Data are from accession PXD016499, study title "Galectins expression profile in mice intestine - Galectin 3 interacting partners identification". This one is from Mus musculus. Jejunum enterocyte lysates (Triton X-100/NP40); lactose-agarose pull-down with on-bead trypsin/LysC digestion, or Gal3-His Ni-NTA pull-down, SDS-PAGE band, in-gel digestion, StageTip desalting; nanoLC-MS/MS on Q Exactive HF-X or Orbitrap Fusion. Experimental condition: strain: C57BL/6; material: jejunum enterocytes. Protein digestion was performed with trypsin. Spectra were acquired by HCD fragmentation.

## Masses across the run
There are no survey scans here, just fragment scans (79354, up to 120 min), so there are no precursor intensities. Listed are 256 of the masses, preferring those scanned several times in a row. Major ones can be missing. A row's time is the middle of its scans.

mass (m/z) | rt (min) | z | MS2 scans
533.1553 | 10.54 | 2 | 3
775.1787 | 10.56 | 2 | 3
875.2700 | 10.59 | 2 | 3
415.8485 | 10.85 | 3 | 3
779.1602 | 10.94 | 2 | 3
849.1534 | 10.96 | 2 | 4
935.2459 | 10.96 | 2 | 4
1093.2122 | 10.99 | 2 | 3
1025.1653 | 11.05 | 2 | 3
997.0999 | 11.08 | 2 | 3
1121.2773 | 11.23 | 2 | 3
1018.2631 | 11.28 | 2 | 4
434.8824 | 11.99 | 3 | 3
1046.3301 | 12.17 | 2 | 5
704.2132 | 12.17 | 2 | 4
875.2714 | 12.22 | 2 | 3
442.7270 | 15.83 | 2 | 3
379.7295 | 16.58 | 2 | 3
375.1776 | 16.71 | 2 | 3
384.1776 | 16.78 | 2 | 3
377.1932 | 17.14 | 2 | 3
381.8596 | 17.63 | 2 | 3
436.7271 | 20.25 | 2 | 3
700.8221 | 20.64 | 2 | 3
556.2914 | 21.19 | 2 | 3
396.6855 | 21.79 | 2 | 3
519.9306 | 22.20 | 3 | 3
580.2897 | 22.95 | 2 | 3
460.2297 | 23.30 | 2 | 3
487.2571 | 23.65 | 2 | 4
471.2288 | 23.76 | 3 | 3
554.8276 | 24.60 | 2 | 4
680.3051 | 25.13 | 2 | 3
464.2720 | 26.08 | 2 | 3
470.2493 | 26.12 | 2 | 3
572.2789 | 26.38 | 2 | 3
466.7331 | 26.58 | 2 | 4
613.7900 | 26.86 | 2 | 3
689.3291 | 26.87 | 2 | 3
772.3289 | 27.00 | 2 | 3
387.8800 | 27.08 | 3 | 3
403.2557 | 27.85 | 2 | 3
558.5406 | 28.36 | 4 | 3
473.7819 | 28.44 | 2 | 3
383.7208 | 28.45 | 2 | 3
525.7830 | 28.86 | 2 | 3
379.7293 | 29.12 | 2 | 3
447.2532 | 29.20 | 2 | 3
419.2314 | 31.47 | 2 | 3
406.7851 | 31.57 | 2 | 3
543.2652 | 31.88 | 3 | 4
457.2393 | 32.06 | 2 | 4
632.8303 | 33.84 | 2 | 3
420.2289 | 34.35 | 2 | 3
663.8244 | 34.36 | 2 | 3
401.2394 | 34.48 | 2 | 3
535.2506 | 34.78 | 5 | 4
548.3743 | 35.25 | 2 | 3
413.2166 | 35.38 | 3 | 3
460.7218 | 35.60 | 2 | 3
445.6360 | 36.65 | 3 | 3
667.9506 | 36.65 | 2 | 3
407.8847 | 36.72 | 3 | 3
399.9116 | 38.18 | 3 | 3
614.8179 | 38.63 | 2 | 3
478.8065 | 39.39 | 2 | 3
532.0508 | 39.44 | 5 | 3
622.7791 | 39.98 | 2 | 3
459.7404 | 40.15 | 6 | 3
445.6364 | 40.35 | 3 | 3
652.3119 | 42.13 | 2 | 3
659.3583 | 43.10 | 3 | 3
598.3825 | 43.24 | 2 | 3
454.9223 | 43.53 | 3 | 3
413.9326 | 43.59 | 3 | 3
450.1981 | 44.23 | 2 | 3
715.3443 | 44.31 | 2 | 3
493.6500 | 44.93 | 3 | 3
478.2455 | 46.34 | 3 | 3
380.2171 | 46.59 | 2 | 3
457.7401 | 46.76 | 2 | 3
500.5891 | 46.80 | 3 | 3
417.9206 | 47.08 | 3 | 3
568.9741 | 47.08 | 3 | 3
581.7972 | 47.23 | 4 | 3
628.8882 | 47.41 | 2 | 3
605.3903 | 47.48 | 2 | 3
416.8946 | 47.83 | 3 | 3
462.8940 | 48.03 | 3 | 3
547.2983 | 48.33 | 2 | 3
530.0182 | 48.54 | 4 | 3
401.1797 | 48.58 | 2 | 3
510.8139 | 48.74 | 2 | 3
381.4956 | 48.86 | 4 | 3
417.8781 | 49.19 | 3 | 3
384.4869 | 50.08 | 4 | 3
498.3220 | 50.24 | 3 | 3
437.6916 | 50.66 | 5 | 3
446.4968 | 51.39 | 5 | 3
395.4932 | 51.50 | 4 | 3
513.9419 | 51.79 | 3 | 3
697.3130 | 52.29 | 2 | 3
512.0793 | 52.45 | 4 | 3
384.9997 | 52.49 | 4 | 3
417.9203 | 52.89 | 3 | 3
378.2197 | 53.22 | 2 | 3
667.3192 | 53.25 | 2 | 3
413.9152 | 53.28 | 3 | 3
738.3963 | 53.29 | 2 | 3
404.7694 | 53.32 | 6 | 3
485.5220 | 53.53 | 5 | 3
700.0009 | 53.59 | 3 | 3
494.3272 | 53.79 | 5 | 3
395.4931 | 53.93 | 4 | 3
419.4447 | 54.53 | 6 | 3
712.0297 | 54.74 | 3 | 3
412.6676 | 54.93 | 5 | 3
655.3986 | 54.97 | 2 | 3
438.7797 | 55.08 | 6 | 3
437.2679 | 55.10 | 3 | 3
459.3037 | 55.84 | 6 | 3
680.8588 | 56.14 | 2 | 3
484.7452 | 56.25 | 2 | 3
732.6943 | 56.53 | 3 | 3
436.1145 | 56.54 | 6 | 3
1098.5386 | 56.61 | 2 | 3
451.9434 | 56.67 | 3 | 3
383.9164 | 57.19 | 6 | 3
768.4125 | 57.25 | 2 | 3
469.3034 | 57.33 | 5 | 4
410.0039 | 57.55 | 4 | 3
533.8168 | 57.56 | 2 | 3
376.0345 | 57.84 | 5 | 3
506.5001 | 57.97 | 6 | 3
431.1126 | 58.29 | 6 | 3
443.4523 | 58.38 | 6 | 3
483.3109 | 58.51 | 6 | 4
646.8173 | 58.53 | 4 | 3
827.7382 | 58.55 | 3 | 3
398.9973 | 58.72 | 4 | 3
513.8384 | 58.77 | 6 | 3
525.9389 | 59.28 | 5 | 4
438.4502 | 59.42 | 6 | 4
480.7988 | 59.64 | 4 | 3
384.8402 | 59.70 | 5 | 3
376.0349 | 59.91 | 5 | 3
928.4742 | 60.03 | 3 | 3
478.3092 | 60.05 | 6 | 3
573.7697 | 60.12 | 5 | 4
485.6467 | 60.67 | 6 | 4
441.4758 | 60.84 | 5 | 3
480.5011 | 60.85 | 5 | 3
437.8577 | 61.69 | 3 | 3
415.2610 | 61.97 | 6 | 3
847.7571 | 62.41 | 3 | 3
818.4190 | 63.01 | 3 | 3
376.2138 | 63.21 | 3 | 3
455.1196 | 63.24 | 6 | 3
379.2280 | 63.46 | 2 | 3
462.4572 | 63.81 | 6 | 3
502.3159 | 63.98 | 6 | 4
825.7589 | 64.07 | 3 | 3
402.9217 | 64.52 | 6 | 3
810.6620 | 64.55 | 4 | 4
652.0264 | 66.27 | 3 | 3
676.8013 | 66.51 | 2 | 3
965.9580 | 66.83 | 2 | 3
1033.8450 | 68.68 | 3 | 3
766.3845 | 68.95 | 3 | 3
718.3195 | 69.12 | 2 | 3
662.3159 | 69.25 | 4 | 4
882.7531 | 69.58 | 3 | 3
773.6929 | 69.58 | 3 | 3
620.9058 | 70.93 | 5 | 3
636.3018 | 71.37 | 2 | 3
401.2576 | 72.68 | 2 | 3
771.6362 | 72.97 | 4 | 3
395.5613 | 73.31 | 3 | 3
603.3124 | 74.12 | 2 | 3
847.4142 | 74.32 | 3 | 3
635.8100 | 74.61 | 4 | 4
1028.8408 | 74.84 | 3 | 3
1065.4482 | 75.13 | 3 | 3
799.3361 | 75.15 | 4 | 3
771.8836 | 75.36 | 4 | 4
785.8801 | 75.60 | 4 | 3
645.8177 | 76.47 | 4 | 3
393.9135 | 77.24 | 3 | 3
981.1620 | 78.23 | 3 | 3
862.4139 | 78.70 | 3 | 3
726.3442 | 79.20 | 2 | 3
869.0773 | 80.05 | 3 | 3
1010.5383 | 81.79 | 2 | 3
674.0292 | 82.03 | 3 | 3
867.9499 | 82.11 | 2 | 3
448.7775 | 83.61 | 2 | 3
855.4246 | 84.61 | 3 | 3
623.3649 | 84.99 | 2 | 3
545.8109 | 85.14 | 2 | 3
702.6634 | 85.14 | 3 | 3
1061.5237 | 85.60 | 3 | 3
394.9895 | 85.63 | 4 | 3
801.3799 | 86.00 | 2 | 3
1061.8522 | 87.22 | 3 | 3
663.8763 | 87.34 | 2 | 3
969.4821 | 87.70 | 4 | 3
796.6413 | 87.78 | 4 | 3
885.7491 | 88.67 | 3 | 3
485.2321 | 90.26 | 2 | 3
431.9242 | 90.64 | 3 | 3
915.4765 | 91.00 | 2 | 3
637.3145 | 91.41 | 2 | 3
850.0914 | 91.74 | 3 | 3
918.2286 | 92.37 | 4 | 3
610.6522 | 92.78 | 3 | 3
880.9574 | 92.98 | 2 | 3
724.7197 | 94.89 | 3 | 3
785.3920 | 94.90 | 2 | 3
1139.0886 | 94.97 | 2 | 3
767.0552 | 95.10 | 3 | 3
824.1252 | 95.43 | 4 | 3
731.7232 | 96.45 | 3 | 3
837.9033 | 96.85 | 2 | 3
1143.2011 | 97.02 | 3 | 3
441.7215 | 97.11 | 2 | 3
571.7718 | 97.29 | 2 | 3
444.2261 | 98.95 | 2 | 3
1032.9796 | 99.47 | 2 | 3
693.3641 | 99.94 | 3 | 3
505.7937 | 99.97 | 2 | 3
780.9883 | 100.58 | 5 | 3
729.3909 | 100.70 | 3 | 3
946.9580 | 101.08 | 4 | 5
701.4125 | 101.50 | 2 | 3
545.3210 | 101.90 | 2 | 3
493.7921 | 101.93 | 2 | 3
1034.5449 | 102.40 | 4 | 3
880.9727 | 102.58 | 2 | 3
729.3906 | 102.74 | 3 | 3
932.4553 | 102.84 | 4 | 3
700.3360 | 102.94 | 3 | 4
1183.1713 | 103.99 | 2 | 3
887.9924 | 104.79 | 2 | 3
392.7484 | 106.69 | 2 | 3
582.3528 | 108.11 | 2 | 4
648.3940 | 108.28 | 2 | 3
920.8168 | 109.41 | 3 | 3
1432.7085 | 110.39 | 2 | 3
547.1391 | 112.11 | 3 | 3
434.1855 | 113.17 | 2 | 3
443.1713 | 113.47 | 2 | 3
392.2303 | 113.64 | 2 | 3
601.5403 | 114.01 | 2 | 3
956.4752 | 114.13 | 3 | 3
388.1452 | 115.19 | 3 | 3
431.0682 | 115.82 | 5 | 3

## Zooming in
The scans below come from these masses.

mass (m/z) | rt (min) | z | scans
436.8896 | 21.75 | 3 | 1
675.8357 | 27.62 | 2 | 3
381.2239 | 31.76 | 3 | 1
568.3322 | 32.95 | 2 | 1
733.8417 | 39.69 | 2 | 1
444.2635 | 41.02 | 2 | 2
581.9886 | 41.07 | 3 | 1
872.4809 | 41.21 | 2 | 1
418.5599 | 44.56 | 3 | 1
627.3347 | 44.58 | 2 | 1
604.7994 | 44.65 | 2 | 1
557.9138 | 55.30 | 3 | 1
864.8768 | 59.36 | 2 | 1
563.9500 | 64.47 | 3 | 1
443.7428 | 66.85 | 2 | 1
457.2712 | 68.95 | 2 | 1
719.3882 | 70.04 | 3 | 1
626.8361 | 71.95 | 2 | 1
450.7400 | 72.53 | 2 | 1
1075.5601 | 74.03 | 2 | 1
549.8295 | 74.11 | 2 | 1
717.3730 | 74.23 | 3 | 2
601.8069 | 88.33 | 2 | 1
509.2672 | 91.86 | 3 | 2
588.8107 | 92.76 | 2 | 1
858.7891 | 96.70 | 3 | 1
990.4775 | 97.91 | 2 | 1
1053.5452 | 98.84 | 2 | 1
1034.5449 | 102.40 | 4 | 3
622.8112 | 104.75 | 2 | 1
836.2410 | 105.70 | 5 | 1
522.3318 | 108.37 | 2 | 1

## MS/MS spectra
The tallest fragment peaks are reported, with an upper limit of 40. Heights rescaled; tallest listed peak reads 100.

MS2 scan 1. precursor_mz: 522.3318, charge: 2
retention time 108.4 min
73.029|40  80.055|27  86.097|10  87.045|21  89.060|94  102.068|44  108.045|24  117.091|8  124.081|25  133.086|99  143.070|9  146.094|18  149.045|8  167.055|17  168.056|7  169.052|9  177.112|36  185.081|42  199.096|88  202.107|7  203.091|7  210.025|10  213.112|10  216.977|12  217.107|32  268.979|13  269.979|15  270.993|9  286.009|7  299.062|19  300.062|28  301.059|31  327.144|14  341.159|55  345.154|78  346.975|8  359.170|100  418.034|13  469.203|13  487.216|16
Fragment annotation: none
Best match: none found

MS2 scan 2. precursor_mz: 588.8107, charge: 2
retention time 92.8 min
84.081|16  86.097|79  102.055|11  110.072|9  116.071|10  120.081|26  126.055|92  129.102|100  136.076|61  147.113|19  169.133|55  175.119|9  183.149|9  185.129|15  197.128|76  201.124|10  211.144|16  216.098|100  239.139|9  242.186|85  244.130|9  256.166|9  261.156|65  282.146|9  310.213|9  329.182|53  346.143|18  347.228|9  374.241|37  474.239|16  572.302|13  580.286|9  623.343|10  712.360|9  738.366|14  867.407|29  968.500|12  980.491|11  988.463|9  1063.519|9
Fragment annotation:
Imm-K-NH3	84.081
Imm-L/I	86.097
Imm-E	102.055
Imm-F	120.081
y1-H2O	129.102
y1	147.113
a2	169.133
b2	197.128
y2-H2O	242.186
b3	310.213
y3	347.228
y5	623.343
y6	738.366
y7	867.407
y8	980.491
Best match: [Delta:H(2)C(2)]-LGLEDFESLK
Certainty: 80%
Not ruled out: none

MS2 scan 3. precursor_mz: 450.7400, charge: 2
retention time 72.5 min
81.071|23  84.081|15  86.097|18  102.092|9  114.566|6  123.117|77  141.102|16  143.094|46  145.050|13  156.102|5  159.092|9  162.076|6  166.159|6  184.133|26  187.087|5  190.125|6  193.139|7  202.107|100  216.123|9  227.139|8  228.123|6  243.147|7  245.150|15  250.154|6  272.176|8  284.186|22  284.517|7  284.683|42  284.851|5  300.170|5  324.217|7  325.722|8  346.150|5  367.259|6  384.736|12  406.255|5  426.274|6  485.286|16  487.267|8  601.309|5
Fragment annotation:
Imm-K-NH3	84.081
Imm-L/I	86.097
Imm-W	159.092
a2	272.176
b2	300.170
y4	487.267
y5	601.309
Best match: LWNPWGK
Certainty: 90%
Not ruled out: none

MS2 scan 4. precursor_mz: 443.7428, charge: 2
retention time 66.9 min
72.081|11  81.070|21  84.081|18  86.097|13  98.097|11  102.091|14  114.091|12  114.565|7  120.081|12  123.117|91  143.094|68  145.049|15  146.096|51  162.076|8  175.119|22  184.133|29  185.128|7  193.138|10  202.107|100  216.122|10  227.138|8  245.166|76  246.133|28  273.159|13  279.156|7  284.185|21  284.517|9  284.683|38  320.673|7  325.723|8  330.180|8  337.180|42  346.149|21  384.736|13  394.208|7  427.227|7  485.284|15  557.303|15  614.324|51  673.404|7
Fragment annotation:
Imm-V	72.081
a1	98.097
Imm-F	120.081
y1	175.119
a2	245.166
b2	273.159
y5^2	279.156
b3	330.180
y5	557.303
y6	614.324
Best match: [Delta:H(2)C(2)]-VFGPGVER
Certainty: 65%
Not ruled out: none

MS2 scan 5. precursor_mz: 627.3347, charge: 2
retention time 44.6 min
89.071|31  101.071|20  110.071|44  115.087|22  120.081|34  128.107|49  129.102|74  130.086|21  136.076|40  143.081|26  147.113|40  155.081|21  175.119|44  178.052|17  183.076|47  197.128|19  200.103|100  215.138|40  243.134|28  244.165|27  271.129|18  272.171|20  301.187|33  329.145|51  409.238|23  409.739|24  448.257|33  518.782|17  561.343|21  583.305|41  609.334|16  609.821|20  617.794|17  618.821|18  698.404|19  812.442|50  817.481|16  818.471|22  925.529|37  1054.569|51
Fragment annotation:
Imm-Q	101.071
Imm-H	110.071
Imm-F	120.081
y1-H2O	129.102
y1-NH3	130.086
y1	147.113
internal GP	155.081
b2-NH3	183.076
b2	200.103
internal EI-CO	215.138
internal EI	243.134
y2	244.165
y3	301.187
b3	329.145
y4	448.257
y9-H2O^2	518.782
y5	561.343
y10-NH3^2	583.305
precursor-NH3^2	618.821
y6	698.404
y7	812.442
y8	925.529
y9	1054.569
Best match: AQEINHLFGPK
Certainty: 99%
Not ruled out: none

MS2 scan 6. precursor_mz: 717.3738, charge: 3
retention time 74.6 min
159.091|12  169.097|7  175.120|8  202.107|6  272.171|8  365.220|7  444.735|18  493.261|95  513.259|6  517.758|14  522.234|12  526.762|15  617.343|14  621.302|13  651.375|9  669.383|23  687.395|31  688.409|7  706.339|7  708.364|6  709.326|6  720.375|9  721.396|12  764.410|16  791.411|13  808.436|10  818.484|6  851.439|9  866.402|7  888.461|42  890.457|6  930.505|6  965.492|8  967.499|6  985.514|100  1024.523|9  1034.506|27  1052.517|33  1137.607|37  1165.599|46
Fragment annotation:
internal PA	169.097
internal PPAV	365.220
y9^2	444.735
y10^2	493.261
b9-H2O^2	517.758
y5	522.234
b9^2	526.762
b5	617.343
y6	621.302
y7	720.375
b6	764.410
y8	791.411
b7	851.439
y9	888.461
b8	965.492
y10-H2O	967.499
y10	985.514
a9	1024.523
b9-H2O	1034.506
b9	1052.517
a10	1137.607
b10	1165.599
Best match: SRPYLFSNSLPPAVVGC[Carbamidomethyl]ASK
Certainty: 99%
Not ruled out: none

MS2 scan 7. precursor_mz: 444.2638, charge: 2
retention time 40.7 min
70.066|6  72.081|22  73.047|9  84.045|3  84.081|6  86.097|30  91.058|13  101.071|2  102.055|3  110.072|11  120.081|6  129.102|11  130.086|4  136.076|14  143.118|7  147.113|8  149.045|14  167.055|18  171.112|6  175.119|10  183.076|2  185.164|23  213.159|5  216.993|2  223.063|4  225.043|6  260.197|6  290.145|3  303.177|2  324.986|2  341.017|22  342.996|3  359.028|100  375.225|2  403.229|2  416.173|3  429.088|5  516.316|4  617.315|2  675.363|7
Fragment annotation:
Imm-V	72.081
Imm-K-NH3	84.081
Imm-L/I	86.097
y1-H2O	129.102
y1-NH3	130.086
y1	147.113
a2	185.164
b2	213.159
y2	260.197
y3	375.225
y6	675.363
Best match: VINSVDIK
Certainty: 95%
Not ruled out: none

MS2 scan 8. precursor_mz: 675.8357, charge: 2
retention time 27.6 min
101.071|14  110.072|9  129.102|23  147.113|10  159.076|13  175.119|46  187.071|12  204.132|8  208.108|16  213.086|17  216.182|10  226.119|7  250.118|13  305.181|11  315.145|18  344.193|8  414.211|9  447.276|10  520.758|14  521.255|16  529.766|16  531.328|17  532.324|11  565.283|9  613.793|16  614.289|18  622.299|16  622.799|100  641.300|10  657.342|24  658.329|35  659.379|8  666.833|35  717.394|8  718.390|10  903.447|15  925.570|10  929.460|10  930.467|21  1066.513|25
Fragment annotation:
y1	175.119
y5	659.379
precursor-H2O^2	666.833
y7	903.447
y8	1066.513
Best match: [Acetyl]-NKYEDEINKR
Certainty: 35%
Not ruled out: none

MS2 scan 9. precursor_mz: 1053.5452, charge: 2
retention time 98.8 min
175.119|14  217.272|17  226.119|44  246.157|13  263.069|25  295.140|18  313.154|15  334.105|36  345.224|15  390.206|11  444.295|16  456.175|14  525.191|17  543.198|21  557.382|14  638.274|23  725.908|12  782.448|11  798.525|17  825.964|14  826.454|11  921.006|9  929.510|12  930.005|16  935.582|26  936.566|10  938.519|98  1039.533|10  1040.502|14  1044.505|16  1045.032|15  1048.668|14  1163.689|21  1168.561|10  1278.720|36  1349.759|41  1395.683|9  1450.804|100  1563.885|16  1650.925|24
Fragment annotation:
y1	175.119
internal PQ	226.119
y2	246.157
internal PQS-H2O	295.140
internal PQS	313.154
y3	345.224
y4	444.295
b4	456.175
b5-H2O	525.191
y5	557.382
b6-H2O	638.274
y13^2	725.908
y14^2	782.448
y7	798.525
y15^2	825.964
y17-H2O^2	929.510
y17-NH3^2	930.005
y8	935.582
y17^2	938.519
precursor-NH3^2	1045.032
y9	1048.668
y10	1163.689
y11	1278.720
y12	1349.759
y13	1450.804
y14	1563.885
y15	1650.925
Best match: DDPQSITADDLHQLLVVAR
Certainty: 99%
Not ruled out: none

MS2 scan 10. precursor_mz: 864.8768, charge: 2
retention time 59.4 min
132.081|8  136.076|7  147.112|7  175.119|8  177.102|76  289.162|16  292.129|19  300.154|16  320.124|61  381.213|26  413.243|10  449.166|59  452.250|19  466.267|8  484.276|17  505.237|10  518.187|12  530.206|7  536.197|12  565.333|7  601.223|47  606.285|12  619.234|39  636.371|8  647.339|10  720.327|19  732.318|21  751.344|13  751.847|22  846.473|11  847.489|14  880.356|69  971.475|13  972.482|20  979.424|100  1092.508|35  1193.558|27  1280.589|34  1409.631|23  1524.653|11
Fragment annotation:
y1	175.119
a1	177.102
y3	289.162
a2	292.129
b2	320.124
b3	449.166
y5	505.237
b4-H2O	518.187
b4	536.197
y6	606.285
b5-H2O	619.234
y7	720.327
b6-H2O	732.318
y8	880.356
y9	979.424
y10	1092.508
y11	1193.558
y12	1280.589
y13	1409.631
y14	1524.653
Best match: [Carbamidomethyl]-FDESTIVC[Carbamidomethyl]NTSEGGR
Certainty: 85%
Not ruled out: none

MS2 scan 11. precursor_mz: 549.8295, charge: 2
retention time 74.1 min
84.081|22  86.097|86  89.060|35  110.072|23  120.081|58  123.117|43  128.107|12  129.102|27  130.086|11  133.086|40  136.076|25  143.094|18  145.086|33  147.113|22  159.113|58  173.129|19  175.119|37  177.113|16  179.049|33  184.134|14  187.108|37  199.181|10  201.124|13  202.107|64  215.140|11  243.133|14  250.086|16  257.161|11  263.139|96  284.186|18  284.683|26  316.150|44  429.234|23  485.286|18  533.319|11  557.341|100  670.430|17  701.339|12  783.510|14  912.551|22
Fragment annotation:
Imm-L/I	86.097
a2	159.113
y1	175.119
b2	187.108
b3	316.150
b4	429.234
y5	557.341
y6	670.430
y7	783.510
y8	912.551
Best match: SVELIPLTAR
Certainty: 99%
Not ruled out: none

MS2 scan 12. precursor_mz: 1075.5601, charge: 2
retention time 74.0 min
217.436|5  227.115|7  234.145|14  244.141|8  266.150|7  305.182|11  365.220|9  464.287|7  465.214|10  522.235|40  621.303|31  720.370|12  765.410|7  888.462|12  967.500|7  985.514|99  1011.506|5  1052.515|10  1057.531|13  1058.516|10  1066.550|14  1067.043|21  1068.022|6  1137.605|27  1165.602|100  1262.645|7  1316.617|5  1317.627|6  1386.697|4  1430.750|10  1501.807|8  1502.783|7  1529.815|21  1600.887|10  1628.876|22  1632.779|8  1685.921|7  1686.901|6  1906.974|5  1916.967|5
The same neutral mass as scan 6, at another charge. Shared peaks include scan 6's b9, b10, y5, y6, y7, y9 and y10.
Fragment annotation:
b2-NH3	227.115
y2	234.145
b2	244.141
internal PPA	266.150
y3	305.182
internal PPAV	365.220
internal PPAVV	464.287
y4	465.214
y5	522.235
y6	621.303
y7	720.370
b14^2	765.410
y9	888.462
y10-H2O	967.500
y10	985.514
b9	1052.515
precursor-H2O^2	1066.550
precursor-NH3^2	1067.043
a10	1137.605
b10	1165.602
b11	1262.645
y14	1386.697
b13	1430.750
b14	1529.815
a15	1600.887
b15	1628.876
y18	1906.974
b18	1916.967
Best match: SRPYLFSNSLPPAVVGC[Carbamidomethyl]ASK
Certainty: 99%
Not ruled out: none

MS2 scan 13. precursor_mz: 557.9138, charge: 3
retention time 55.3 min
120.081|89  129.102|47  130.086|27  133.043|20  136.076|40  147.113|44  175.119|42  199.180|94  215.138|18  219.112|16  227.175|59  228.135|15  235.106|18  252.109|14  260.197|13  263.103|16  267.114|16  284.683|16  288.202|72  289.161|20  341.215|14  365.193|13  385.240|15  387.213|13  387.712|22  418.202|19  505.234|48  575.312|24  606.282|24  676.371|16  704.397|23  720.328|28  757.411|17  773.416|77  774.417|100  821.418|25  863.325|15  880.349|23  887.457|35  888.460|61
Compared with scan 10, the neutral mass is about 57.02 Da lighter. Shared peaks include scan 10's y1, y3, y5, y6, y7 and y8. Shifted by that mass: scan 10's b2 to 263.103.
Fragment annotation:
Imm-F	120.081
Imm-C(cam)	133.043
y1	175.119
a2	235.106
b2	263.103
y3	289.161
y4	418.202
y5	505.234
y6	606.282
y7	720.328
y8-NH3	863.325
y8	880.349
Best match: FDESTIVC[Carbamidomethyl]NTSEGGR
Certainty: 99%
Not ruled out: none

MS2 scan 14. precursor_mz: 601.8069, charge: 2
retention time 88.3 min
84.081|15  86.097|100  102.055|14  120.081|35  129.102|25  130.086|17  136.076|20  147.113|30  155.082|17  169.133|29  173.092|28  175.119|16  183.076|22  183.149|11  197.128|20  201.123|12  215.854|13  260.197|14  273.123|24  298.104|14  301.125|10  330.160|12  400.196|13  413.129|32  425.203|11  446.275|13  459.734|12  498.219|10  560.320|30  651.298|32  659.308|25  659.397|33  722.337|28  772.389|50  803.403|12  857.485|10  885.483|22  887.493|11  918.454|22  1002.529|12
Fragment annotation:
Imm-K-NH3	84.081
Imm-L/I	86.097
a1	102.055
y1-H2O	129.102
y1-NH3	130.086
y1	147.113
a2	173.092
b2-H2O	183.076
y2	260.197
b3-H2O	298.104
internal VNW	400.196
b4-H2O	413.129
y3	446.275
y4	560.320
y5	659.397
y7	887.493
y8	1002.529
Best match: EADDIVNWLK
Certainty: 99%
Not ruled out: none

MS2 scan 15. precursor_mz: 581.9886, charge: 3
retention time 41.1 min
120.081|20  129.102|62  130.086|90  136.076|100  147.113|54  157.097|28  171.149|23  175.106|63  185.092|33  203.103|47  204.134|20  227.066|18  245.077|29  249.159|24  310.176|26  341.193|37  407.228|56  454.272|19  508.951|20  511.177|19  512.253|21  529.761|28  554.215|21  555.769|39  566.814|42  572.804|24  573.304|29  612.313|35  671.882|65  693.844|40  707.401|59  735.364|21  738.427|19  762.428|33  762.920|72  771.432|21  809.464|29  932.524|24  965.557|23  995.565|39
Fragment annotation:
y1-H2O	129.102
y1-NH3	130.086
y1	147.113
a2	175.106
b2-H2O	185.092
b2	203.103
y2	204.134
y3	341.193
y10^2	566.814
b11-H2O^2	572.804
b11-NH3^2	573.304
y12^2	671.882
y13^2	707.401
y14-H2O^2	762.428
y14-NH3^2	762.920
y14^2	771.432
y7	809.464
y9	995.565
Best match: TTQAPLHSVVQQLHGK
Certainty: 99%
Not ruled out: none

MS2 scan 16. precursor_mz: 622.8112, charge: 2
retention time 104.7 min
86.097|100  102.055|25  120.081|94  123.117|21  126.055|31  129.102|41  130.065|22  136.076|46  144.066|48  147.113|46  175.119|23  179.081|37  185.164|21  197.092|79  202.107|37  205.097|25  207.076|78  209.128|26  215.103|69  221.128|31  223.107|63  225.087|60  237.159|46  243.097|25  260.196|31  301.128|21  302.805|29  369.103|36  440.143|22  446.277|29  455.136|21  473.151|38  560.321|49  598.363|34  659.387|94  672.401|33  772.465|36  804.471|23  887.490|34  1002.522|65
Relative to scan 14, this peptide measures about 42.01 Da heavier. Shared peaks include that scan's y1, y2, y3, y4, y5, y7 and y8.
Fragment annotation:
Imm-L/I	86.097
Imm-E	102.055
y1-H2O	129.102
a1	144.066
y1	147.113
a2	215.103
b2-H2O	225.087
b2	243.097
y2	260.196
internal NW	301.128
y3	446.277
b4-H2O	455.136
b4	473.151
y4	560.321
y5	659.387
y6	772.465
y7	887.490
y8	1002.522
Best match: [Acetyl]-EADDIVNWLK
Certainty: 70%
Not ruled out: none

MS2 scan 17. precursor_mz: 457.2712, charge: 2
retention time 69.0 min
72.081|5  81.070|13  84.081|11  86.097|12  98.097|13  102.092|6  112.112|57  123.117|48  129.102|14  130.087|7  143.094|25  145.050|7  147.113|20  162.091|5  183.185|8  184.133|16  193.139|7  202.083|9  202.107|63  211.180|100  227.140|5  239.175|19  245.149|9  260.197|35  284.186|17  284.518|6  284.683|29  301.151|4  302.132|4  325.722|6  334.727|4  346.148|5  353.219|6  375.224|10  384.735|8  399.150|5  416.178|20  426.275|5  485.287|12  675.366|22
Against scan 7, the neutral mass is about 26.01 Da heavier. Recurring here: that scan's y1, y2, y3 and y6. Shifted by that mass: scan 7's b2 to 239.175.
Fragment annotation:
Imm-V	72.081
Imm-K-NH3	84.081
Imm-L/I	86.097
a1	98.097
y1-H2O	129.102
y1-NH3	130.087
y1	147.113
a2	211.180
b2	239.175
y2	260.197
internal NSV	301.151
internal SVD	302.132
b3	353.219
y3	375.224
internal NSVD	416.178
y6	675.366
Best match: [Delta:H(2)C(2)]-VINSVDIK
Certainty: 90%
Not ruled out: none

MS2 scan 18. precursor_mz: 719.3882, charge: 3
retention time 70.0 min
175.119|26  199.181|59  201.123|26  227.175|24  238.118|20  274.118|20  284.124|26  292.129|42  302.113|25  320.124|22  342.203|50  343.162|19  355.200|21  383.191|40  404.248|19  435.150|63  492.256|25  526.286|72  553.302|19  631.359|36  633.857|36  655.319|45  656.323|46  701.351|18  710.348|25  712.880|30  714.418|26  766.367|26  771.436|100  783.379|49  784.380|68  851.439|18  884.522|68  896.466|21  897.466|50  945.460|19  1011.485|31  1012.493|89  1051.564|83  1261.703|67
Fragment annotation:
y1	175.119
a2	199.181
b2	227.175
b3	342.203
internal DIN	343.162
y9^2	526.286
y11^2	631.359
y12^2	712.880
y14^2	851.439
y9	1051.564
y11	1261.703
Best match: IIDINYYPIPEAHLSNKR
Certainty: 90%
Not ruled out: none

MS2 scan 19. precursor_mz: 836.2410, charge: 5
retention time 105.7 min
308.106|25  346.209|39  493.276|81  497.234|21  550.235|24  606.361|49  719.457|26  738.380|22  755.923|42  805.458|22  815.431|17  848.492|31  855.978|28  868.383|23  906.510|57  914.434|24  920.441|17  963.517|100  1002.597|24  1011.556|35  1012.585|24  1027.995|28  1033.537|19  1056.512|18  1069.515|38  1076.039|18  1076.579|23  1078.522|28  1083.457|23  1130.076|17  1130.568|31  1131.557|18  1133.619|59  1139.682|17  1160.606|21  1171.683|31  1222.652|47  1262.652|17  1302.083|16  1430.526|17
Fragment annotation:
y14^2	755.923
y15^2	805.458
y16^2	855.978
y17^2	906.510
b15^2	914.434
b7	920.441
y9	1002.597
b17^2	1027.995
b8	1033.537
b18-H2O^2	1069.515
b18^2	1078.522
Best match: [Acetyl]-HRPDLC[Carbamidomethyl]VIWVDAHADINTPLTTVSGNIHGQPLSFLIK
Certainty: 25%
Not ruled out: none

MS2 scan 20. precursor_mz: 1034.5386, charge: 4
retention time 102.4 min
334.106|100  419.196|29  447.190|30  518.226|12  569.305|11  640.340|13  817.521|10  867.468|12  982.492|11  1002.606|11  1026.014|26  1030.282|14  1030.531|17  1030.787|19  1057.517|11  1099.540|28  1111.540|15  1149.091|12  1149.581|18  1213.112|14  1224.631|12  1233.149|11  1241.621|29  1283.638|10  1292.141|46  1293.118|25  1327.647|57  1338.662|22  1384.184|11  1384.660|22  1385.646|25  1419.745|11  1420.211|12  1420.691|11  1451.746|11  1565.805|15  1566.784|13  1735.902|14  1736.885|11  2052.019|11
Fragment annotation:
y7	817.521
y9	1002.606
precursor-NH3^4	1030.282
precursor-NH3^4 13C	1030.531
precursor-NH3^4 13C2	1030.787
b18^2	1057.517
b21^2	1213.112
Best match: HRPDLC[Carbamidomethyl]VIWVDAHADINTPLTTVSGNIHGQPLSFLIK
Certainty: 60%
Not ruled out: none

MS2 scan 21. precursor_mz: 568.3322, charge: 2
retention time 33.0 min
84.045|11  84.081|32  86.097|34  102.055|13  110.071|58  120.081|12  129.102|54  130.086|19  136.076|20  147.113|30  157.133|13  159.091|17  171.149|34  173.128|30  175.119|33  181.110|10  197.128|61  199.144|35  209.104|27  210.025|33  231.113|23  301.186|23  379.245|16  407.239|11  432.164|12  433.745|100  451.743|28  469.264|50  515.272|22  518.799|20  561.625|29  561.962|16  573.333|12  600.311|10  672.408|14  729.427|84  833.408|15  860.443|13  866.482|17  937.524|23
Fragment annotation:
Imm-E-H2O	84.045
Imm-E	102.055
Imm-H	110.071
a2	171.149
y1	175.119
internal AH-CO	181.110
b2	199.144
internal AH	209.104
a4	379.245
b4	407.239
y8^2	433.745
y9^2	469.264
y10^2	518.799
y5	573.333
y6	672.408
y7	729.427
y8	866.482
y9	937.524
Best match: VVAHGVEVAVR
Certainty: 99%
Not ruled out: none

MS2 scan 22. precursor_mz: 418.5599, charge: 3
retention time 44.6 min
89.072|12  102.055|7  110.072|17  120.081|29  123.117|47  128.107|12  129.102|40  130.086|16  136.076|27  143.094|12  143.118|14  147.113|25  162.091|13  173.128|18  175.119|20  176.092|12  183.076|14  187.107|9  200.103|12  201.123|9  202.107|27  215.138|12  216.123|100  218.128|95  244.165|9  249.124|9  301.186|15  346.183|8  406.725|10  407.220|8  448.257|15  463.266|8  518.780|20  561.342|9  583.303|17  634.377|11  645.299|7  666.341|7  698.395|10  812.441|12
The same neutral mass as scan 5, in a different charge state and at about the same time. Shared peaks include that scan's b2, y1, y2, y3, y4, y5, y6 and y7.
Fragment annotation:
Imm-E	102.055
Imm-H	110.072
Imm-F	120.081
y1-H2O	129.102
y1-NH3	130.086
y1	147.113
b2-NH3	183.076
b2	200.103
y2	244.165
y3	301.186
y7^2	406.725
y4	448.257
y8^2	463.266
y9-H2O^2	518.780
y5	561.342
y10-NH3^2	583.303
y6	698.395
y7	812.441
Best match: AQEINHLFGPK
Certainty: 99%
Not ruled out: none

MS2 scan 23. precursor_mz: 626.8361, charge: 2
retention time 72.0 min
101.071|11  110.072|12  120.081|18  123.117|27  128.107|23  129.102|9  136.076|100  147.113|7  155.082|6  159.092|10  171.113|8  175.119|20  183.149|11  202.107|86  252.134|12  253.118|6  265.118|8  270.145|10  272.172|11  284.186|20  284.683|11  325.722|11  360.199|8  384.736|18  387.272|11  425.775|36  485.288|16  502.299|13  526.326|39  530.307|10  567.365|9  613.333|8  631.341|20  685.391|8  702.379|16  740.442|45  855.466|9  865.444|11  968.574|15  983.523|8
Fragment annotation:
Imm-Q	101.071
a1	128.107
y1	175.119
b2-H2O	252.134
b2-NH3	253.118
b2	270.145
y3	360.199
y5	530.307
y7	740.442
y8	855.466
y9	983.523
Best match: [Acetyl]-INQDPLGIQGR
Certainty: 80%
Not ruled out: none

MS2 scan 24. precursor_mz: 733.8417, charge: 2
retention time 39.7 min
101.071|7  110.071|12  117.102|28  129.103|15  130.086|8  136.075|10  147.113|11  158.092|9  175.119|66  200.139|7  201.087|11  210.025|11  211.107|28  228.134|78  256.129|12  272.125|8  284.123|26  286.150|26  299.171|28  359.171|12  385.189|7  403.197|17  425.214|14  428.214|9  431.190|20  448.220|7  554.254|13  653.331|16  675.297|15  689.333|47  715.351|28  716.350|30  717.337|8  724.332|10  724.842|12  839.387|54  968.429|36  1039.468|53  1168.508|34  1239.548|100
Fragment annotation:
Imm-Q	101.071
Imm-Y	136.075
y1-NH3	158.092
y1	175.119
a2	200.139
internal AE	201.087
b2-NH3	211.107
b2	228.134
internal AEA	272.125
b3	299.171
y3	425.214
b4	428.214
y4	554.254
y5	653.331
y12-H2O^2	675.297
precursor-H2O^2	724.842
y7	839.387
y8	968.429
y9	1039.468
y10	1168.508
y11	1239.548
Best match: VQAEAEGEVESYR
Certainty: 99%
Not ruled out: none

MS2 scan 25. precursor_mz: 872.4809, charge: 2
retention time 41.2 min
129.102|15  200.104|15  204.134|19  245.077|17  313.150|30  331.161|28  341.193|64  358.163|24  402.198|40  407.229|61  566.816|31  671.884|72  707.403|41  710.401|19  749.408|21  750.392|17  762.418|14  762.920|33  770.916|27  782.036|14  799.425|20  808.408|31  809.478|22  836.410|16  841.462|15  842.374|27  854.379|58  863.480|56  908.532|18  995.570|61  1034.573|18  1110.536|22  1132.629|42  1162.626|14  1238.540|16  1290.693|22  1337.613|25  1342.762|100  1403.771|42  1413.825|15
Same neutral mass as scan 15, at another charge and at about the same time. Shared peaks include scan 15's y2, y3, y9, y10^2, y12^2 and y13^2.
Fragment annotation:
y1-H2O	129.102
internal QA	200.104
y2	204.134
b3-H2O	313.150
b3	331.161
y3	341.193
b4	402.198
y10^2	566.816
y12^2	671.884
y13^2	707.403
y6	710.401
y14-H2O^2	762.418
y14-NH3^2	762.920
b14^2	770.916
b15^2	799.425
precursor-H2O^2	863.480
y8	908.532
y9	995.570
b10	1034.573
y10	1132.629
b11	1162.626
b12	1290.693
y12	1342.762
b13	1403.771
Best match: TTQAPLHSVVQQLHGK
Certainty: 99%
Not ruled out: none

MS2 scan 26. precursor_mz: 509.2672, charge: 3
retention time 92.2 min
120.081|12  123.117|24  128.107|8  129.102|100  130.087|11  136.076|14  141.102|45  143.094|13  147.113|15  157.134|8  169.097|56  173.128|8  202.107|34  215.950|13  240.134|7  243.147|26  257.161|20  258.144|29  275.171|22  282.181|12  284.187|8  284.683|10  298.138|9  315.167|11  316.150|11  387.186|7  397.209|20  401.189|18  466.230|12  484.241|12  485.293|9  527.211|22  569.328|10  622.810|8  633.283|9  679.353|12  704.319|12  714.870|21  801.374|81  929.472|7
Fragment annotation:
y1-H2O	129.102
y1-NH3	130.087
a2	141.102
y1	147.113
b2	169.097
y2-H2O	257.161
y2-NH3	258.144
y2	275.171
b3	282.181
internal LDS-H2O	298.138
internal LDS	316.150
internal ALDS	387.186
b4	397.209
y7^2	401.189
b5-H2O	466.230
b5	484.241
internal PANED	527.211
y11^2	622.810
y5	633.283
y12^2	679.353
y6	704.319
y13^2	714.870
y7	801.374
y8	929.472
Best match: PALDSLKPANEDQK
Certainty: 99%
Not ruled out: none

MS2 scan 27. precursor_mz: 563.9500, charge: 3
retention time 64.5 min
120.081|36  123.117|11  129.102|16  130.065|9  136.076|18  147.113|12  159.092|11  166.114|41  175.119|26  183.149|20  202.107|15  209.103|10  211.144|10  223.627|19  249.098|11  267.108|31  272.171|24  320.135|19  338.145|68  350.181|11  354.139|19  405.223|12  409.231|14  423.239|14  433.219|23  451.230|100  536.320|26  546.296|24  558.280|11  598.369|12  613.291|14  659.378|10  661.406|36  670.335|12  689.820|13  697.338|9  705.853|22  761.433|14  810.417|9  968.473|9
Fragment annotation:
Imm-F	120.081
Imm-Y	136.076
y2^2	166.114
y1	175.119
y3^2	223.627
precursor-NH3^3	558.280
y11^2	689.820
b6	810.417
Best match: [Acetyl]-RLFYSTFATDDRR
Certainty: 35%
Not ruled out: none

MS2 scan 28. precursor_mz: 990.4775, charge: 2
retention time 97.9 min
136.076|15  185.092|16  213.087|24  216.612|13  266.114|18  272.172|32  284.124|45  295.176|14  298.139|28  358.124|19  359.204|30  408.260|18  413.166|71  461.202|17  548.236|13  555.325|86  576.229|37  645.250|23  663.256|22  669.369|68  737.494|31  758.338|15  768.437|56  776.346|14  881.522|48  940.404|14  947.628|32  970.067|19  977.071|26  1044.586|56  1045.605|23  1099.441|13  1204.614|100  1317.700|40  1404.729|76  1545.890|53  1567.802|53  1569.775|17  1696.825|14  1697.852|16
Fragment annotation:
Imm-Y	136.076
a2	185.092
b2	213.087
b3-H2O	266.114
y2	272.172
b3	284.124
internal PAE	298.139
y3	359.204
b4	413.166
internal PAEY	461.202
a5	548.236
y5	555.325
b5	576.229
b6-H2O	645.250
b6	663.256
y6	669.369
b7-H2O	758.338
y7	768.437
b7	776.346
y8	881.522
y9	1044.586
b9	1099.441
y10	1204.614
y11	1317.700
y12	1404.729
y13	1567.802
y14	1696.825
Best match: DPAEYSLC[Carbamidomethyl]YIVNPVSPR
Certainty: 99%
Not ruled out: none

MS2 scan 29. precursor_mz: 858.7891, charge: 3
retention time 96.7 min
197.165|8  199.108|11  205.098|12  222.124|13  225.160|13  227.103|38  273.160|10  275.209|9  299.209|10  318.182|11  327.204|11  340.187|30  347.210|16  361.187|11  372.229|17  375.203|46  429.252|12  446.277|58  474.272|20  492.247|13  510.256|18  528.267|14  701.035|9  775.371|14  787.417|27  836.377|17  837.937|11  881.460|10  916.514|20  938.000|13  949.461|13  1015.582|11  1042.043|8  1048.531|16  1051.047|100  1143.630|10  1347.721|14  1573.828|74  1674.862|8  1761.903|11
Fragment annotation:
internal TP	199.108
internal FG	205.098
internal PE	227.103
y2	275.209
b3	318.182
internal PEL	340.187
a4	347.210
b4	375.203
a5	446.277
b5	474.272
internal PELST	528.267
y14^2	787.417
y15^2	837.937
y16^2	881.460
y8	916.514
y17^2	938.000
y9	1015.582
y19-H2O^2	1042.043
y19^2	1051.047
y10	1143.630
y12	1347.721
y14	1573.828
y15	1674.862
y16	1761.903
Best match: GLFGVPELSTPEGFQVAQEEALKK
Certainty: 99%
Not ruled out: none

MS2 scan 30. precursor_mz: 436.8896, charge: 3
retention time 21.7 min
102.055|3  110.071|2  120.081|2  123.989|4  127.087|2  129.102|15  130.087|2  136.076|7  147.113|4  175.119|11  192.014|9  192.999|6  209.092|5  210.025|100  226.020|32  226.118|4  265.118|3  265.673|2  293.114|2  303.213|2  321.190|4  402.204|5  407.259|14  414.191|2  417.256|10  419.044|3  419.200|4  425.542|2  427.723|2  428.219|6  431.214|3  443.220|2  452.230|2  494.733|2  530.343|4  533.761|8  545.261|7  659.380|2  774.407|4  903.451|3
Fragment annotation:
Imm-E	102.055
Imm-Y	136.076
y1	175.119
b2-NH3	226.118
y4^2	265.673
y2	303.213
y5-H2O^2	321.190
y3	417.256
precursor-NH3^3	431.214
y7-H2O^2	443.220
y7^2	452.230
y4	530.343
y8^2	533.761
y5	659.380
y6	774.407
y7	903.451
Best match: NKYEDEINKR
Certainty: 99%
Not ruled out: none

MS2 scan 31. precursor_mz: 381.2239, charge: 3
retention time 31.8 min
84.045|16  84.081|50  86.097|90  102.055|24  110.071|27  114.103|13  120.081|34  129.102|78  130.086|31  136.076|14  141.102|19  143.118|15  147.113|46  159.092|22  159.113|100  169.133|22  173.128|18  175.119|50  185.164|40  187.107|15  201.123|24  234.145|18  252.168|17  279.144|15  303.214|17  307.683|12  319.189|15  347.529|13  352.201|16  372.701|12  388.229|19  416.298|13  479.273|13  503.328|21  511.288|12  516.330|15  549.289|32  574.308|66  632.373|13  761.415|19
Fragment annotation:
Imm-E-H2O	84.045
Imm-K-NH3	84.081
Imm-L/I	86.097
Imm-E	102.055
a2	141.102
y1	175.119
y4^2	252.168
y2	303.214
y5-H2O^2	307.683
y3	416.298
y4	503.328
y5	632.373
Best match: APEVIESLKR
Certainty: 99%
Not ruled out: none

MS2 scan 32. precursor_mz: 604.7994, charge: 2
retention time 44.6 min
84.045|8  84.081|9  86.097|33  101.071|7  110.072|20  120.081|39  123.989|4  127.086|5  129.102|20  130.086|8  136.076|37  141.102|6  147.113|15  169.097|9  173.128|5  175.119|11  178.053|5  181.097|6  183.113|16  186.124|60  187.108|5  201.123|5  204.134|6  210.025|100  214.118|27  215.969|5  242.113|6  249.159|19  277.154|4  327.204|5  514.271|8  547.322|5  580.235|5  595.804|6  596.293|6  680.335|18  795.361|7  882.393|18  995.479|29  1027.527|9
Fragment annotation:
Imm-L/I	86.097
Imm-Y	136.076
internal PA-CO	141.102
internal PA	169.097
internal LS-CO	173.128
internal LS-H2O	183.113
a2	186.124
internal LS	201.123
b2	214.118
b3	327.204
precursor-NH3^2	596.293
y6	680.335
y7	795.361
y8	882.393
y9	995.479
b10	1027.527
Best match: NVLSDSRPASY
Certainty: 99%
Not ruled out: none

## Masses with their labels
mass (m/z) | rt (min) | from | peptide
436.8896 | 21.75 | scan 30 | NKYEDEINKR
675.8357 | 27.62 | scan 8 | [Acetyl]-NKYEDEINKR (only a guess)
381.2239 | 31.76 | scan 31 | APEVIESLKR
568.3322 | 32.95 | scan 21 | VVAHGVEVAVR
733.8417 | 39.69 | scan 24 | VQAEAEGEVESYR
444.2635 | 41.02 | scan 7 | VINSVDIK
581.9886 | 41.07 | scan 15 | TTQAPLHSVVQQLHGK
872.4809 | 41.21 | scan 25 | TTQAPLHSVVQQLHGK
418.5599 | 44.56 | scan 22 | AQEINHLFGPK
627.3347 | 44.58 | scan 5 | AQEINHLFGPK
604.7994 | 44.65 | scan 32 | NVLSDSRPASY
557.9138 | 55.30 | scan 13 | FDESTIVC[Carbamidomethyl]NTSEGGR
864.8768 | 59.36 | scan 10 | [Carbamidomethyl]-FDESTIVC[Carbamidomethyl]NTSEGGR
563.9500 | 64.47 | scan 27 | [Acetyl]-RLFYSTFATDDRR (only a guess)
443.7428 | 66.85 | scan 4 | [Delta:H(2)C(2)]-VFGPGVER (uncertain)
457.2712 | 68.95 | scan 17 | [Delta:H(2)C(2)]-VINSVDIK
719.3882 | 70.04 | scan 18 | IIDINYYPIPEAHLSNKR
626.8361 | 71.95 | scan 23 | [Acetyl]-INQDPLGIQGR (uncertain)
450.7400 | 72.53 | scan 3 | LWNPWGK
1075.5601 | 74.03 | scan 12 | SRPYLFSNSLPPAVVGC[Carbamidomethyl]ASK
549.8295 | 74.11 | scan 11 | SVELIPLTAR
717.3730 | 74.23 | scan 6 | SRPYLFSNSLPPAVVGC[Carbamidomethyl]ASK
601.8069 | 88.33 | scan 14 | EADDIVNWLK
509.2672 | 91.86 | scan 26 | PALDSLKPANEDQK
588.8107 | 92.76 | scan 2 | [Delta:H(2)C(2)]-LGLEDFESLK (uncertain)
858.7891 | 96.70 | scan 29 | GLFGVPELSTPEGFQVAQEEALKK
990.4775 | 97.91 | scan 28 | DPAEYSLC[Carbamidomethyl]YIVNPVSPR
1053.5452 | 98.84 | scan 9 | DDPQSITADDLHQLLVVAR
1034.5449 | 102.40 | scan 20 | HRPDLC[Carbamidomethyl]VIWVDAHADINTPLTTVSGNIHGQPLSFLIK (uncertain)
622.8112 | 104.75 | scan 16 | [Acetyl]-EADDIVNWLK (uncertain)
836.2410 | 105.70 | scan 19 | [Acetyl]-HRPDLC[Carbamidomethyl]VIWVDAHADINTPLTTVSGNIHGQPLSFLIK (only a guess)
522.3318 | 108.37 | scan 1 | no label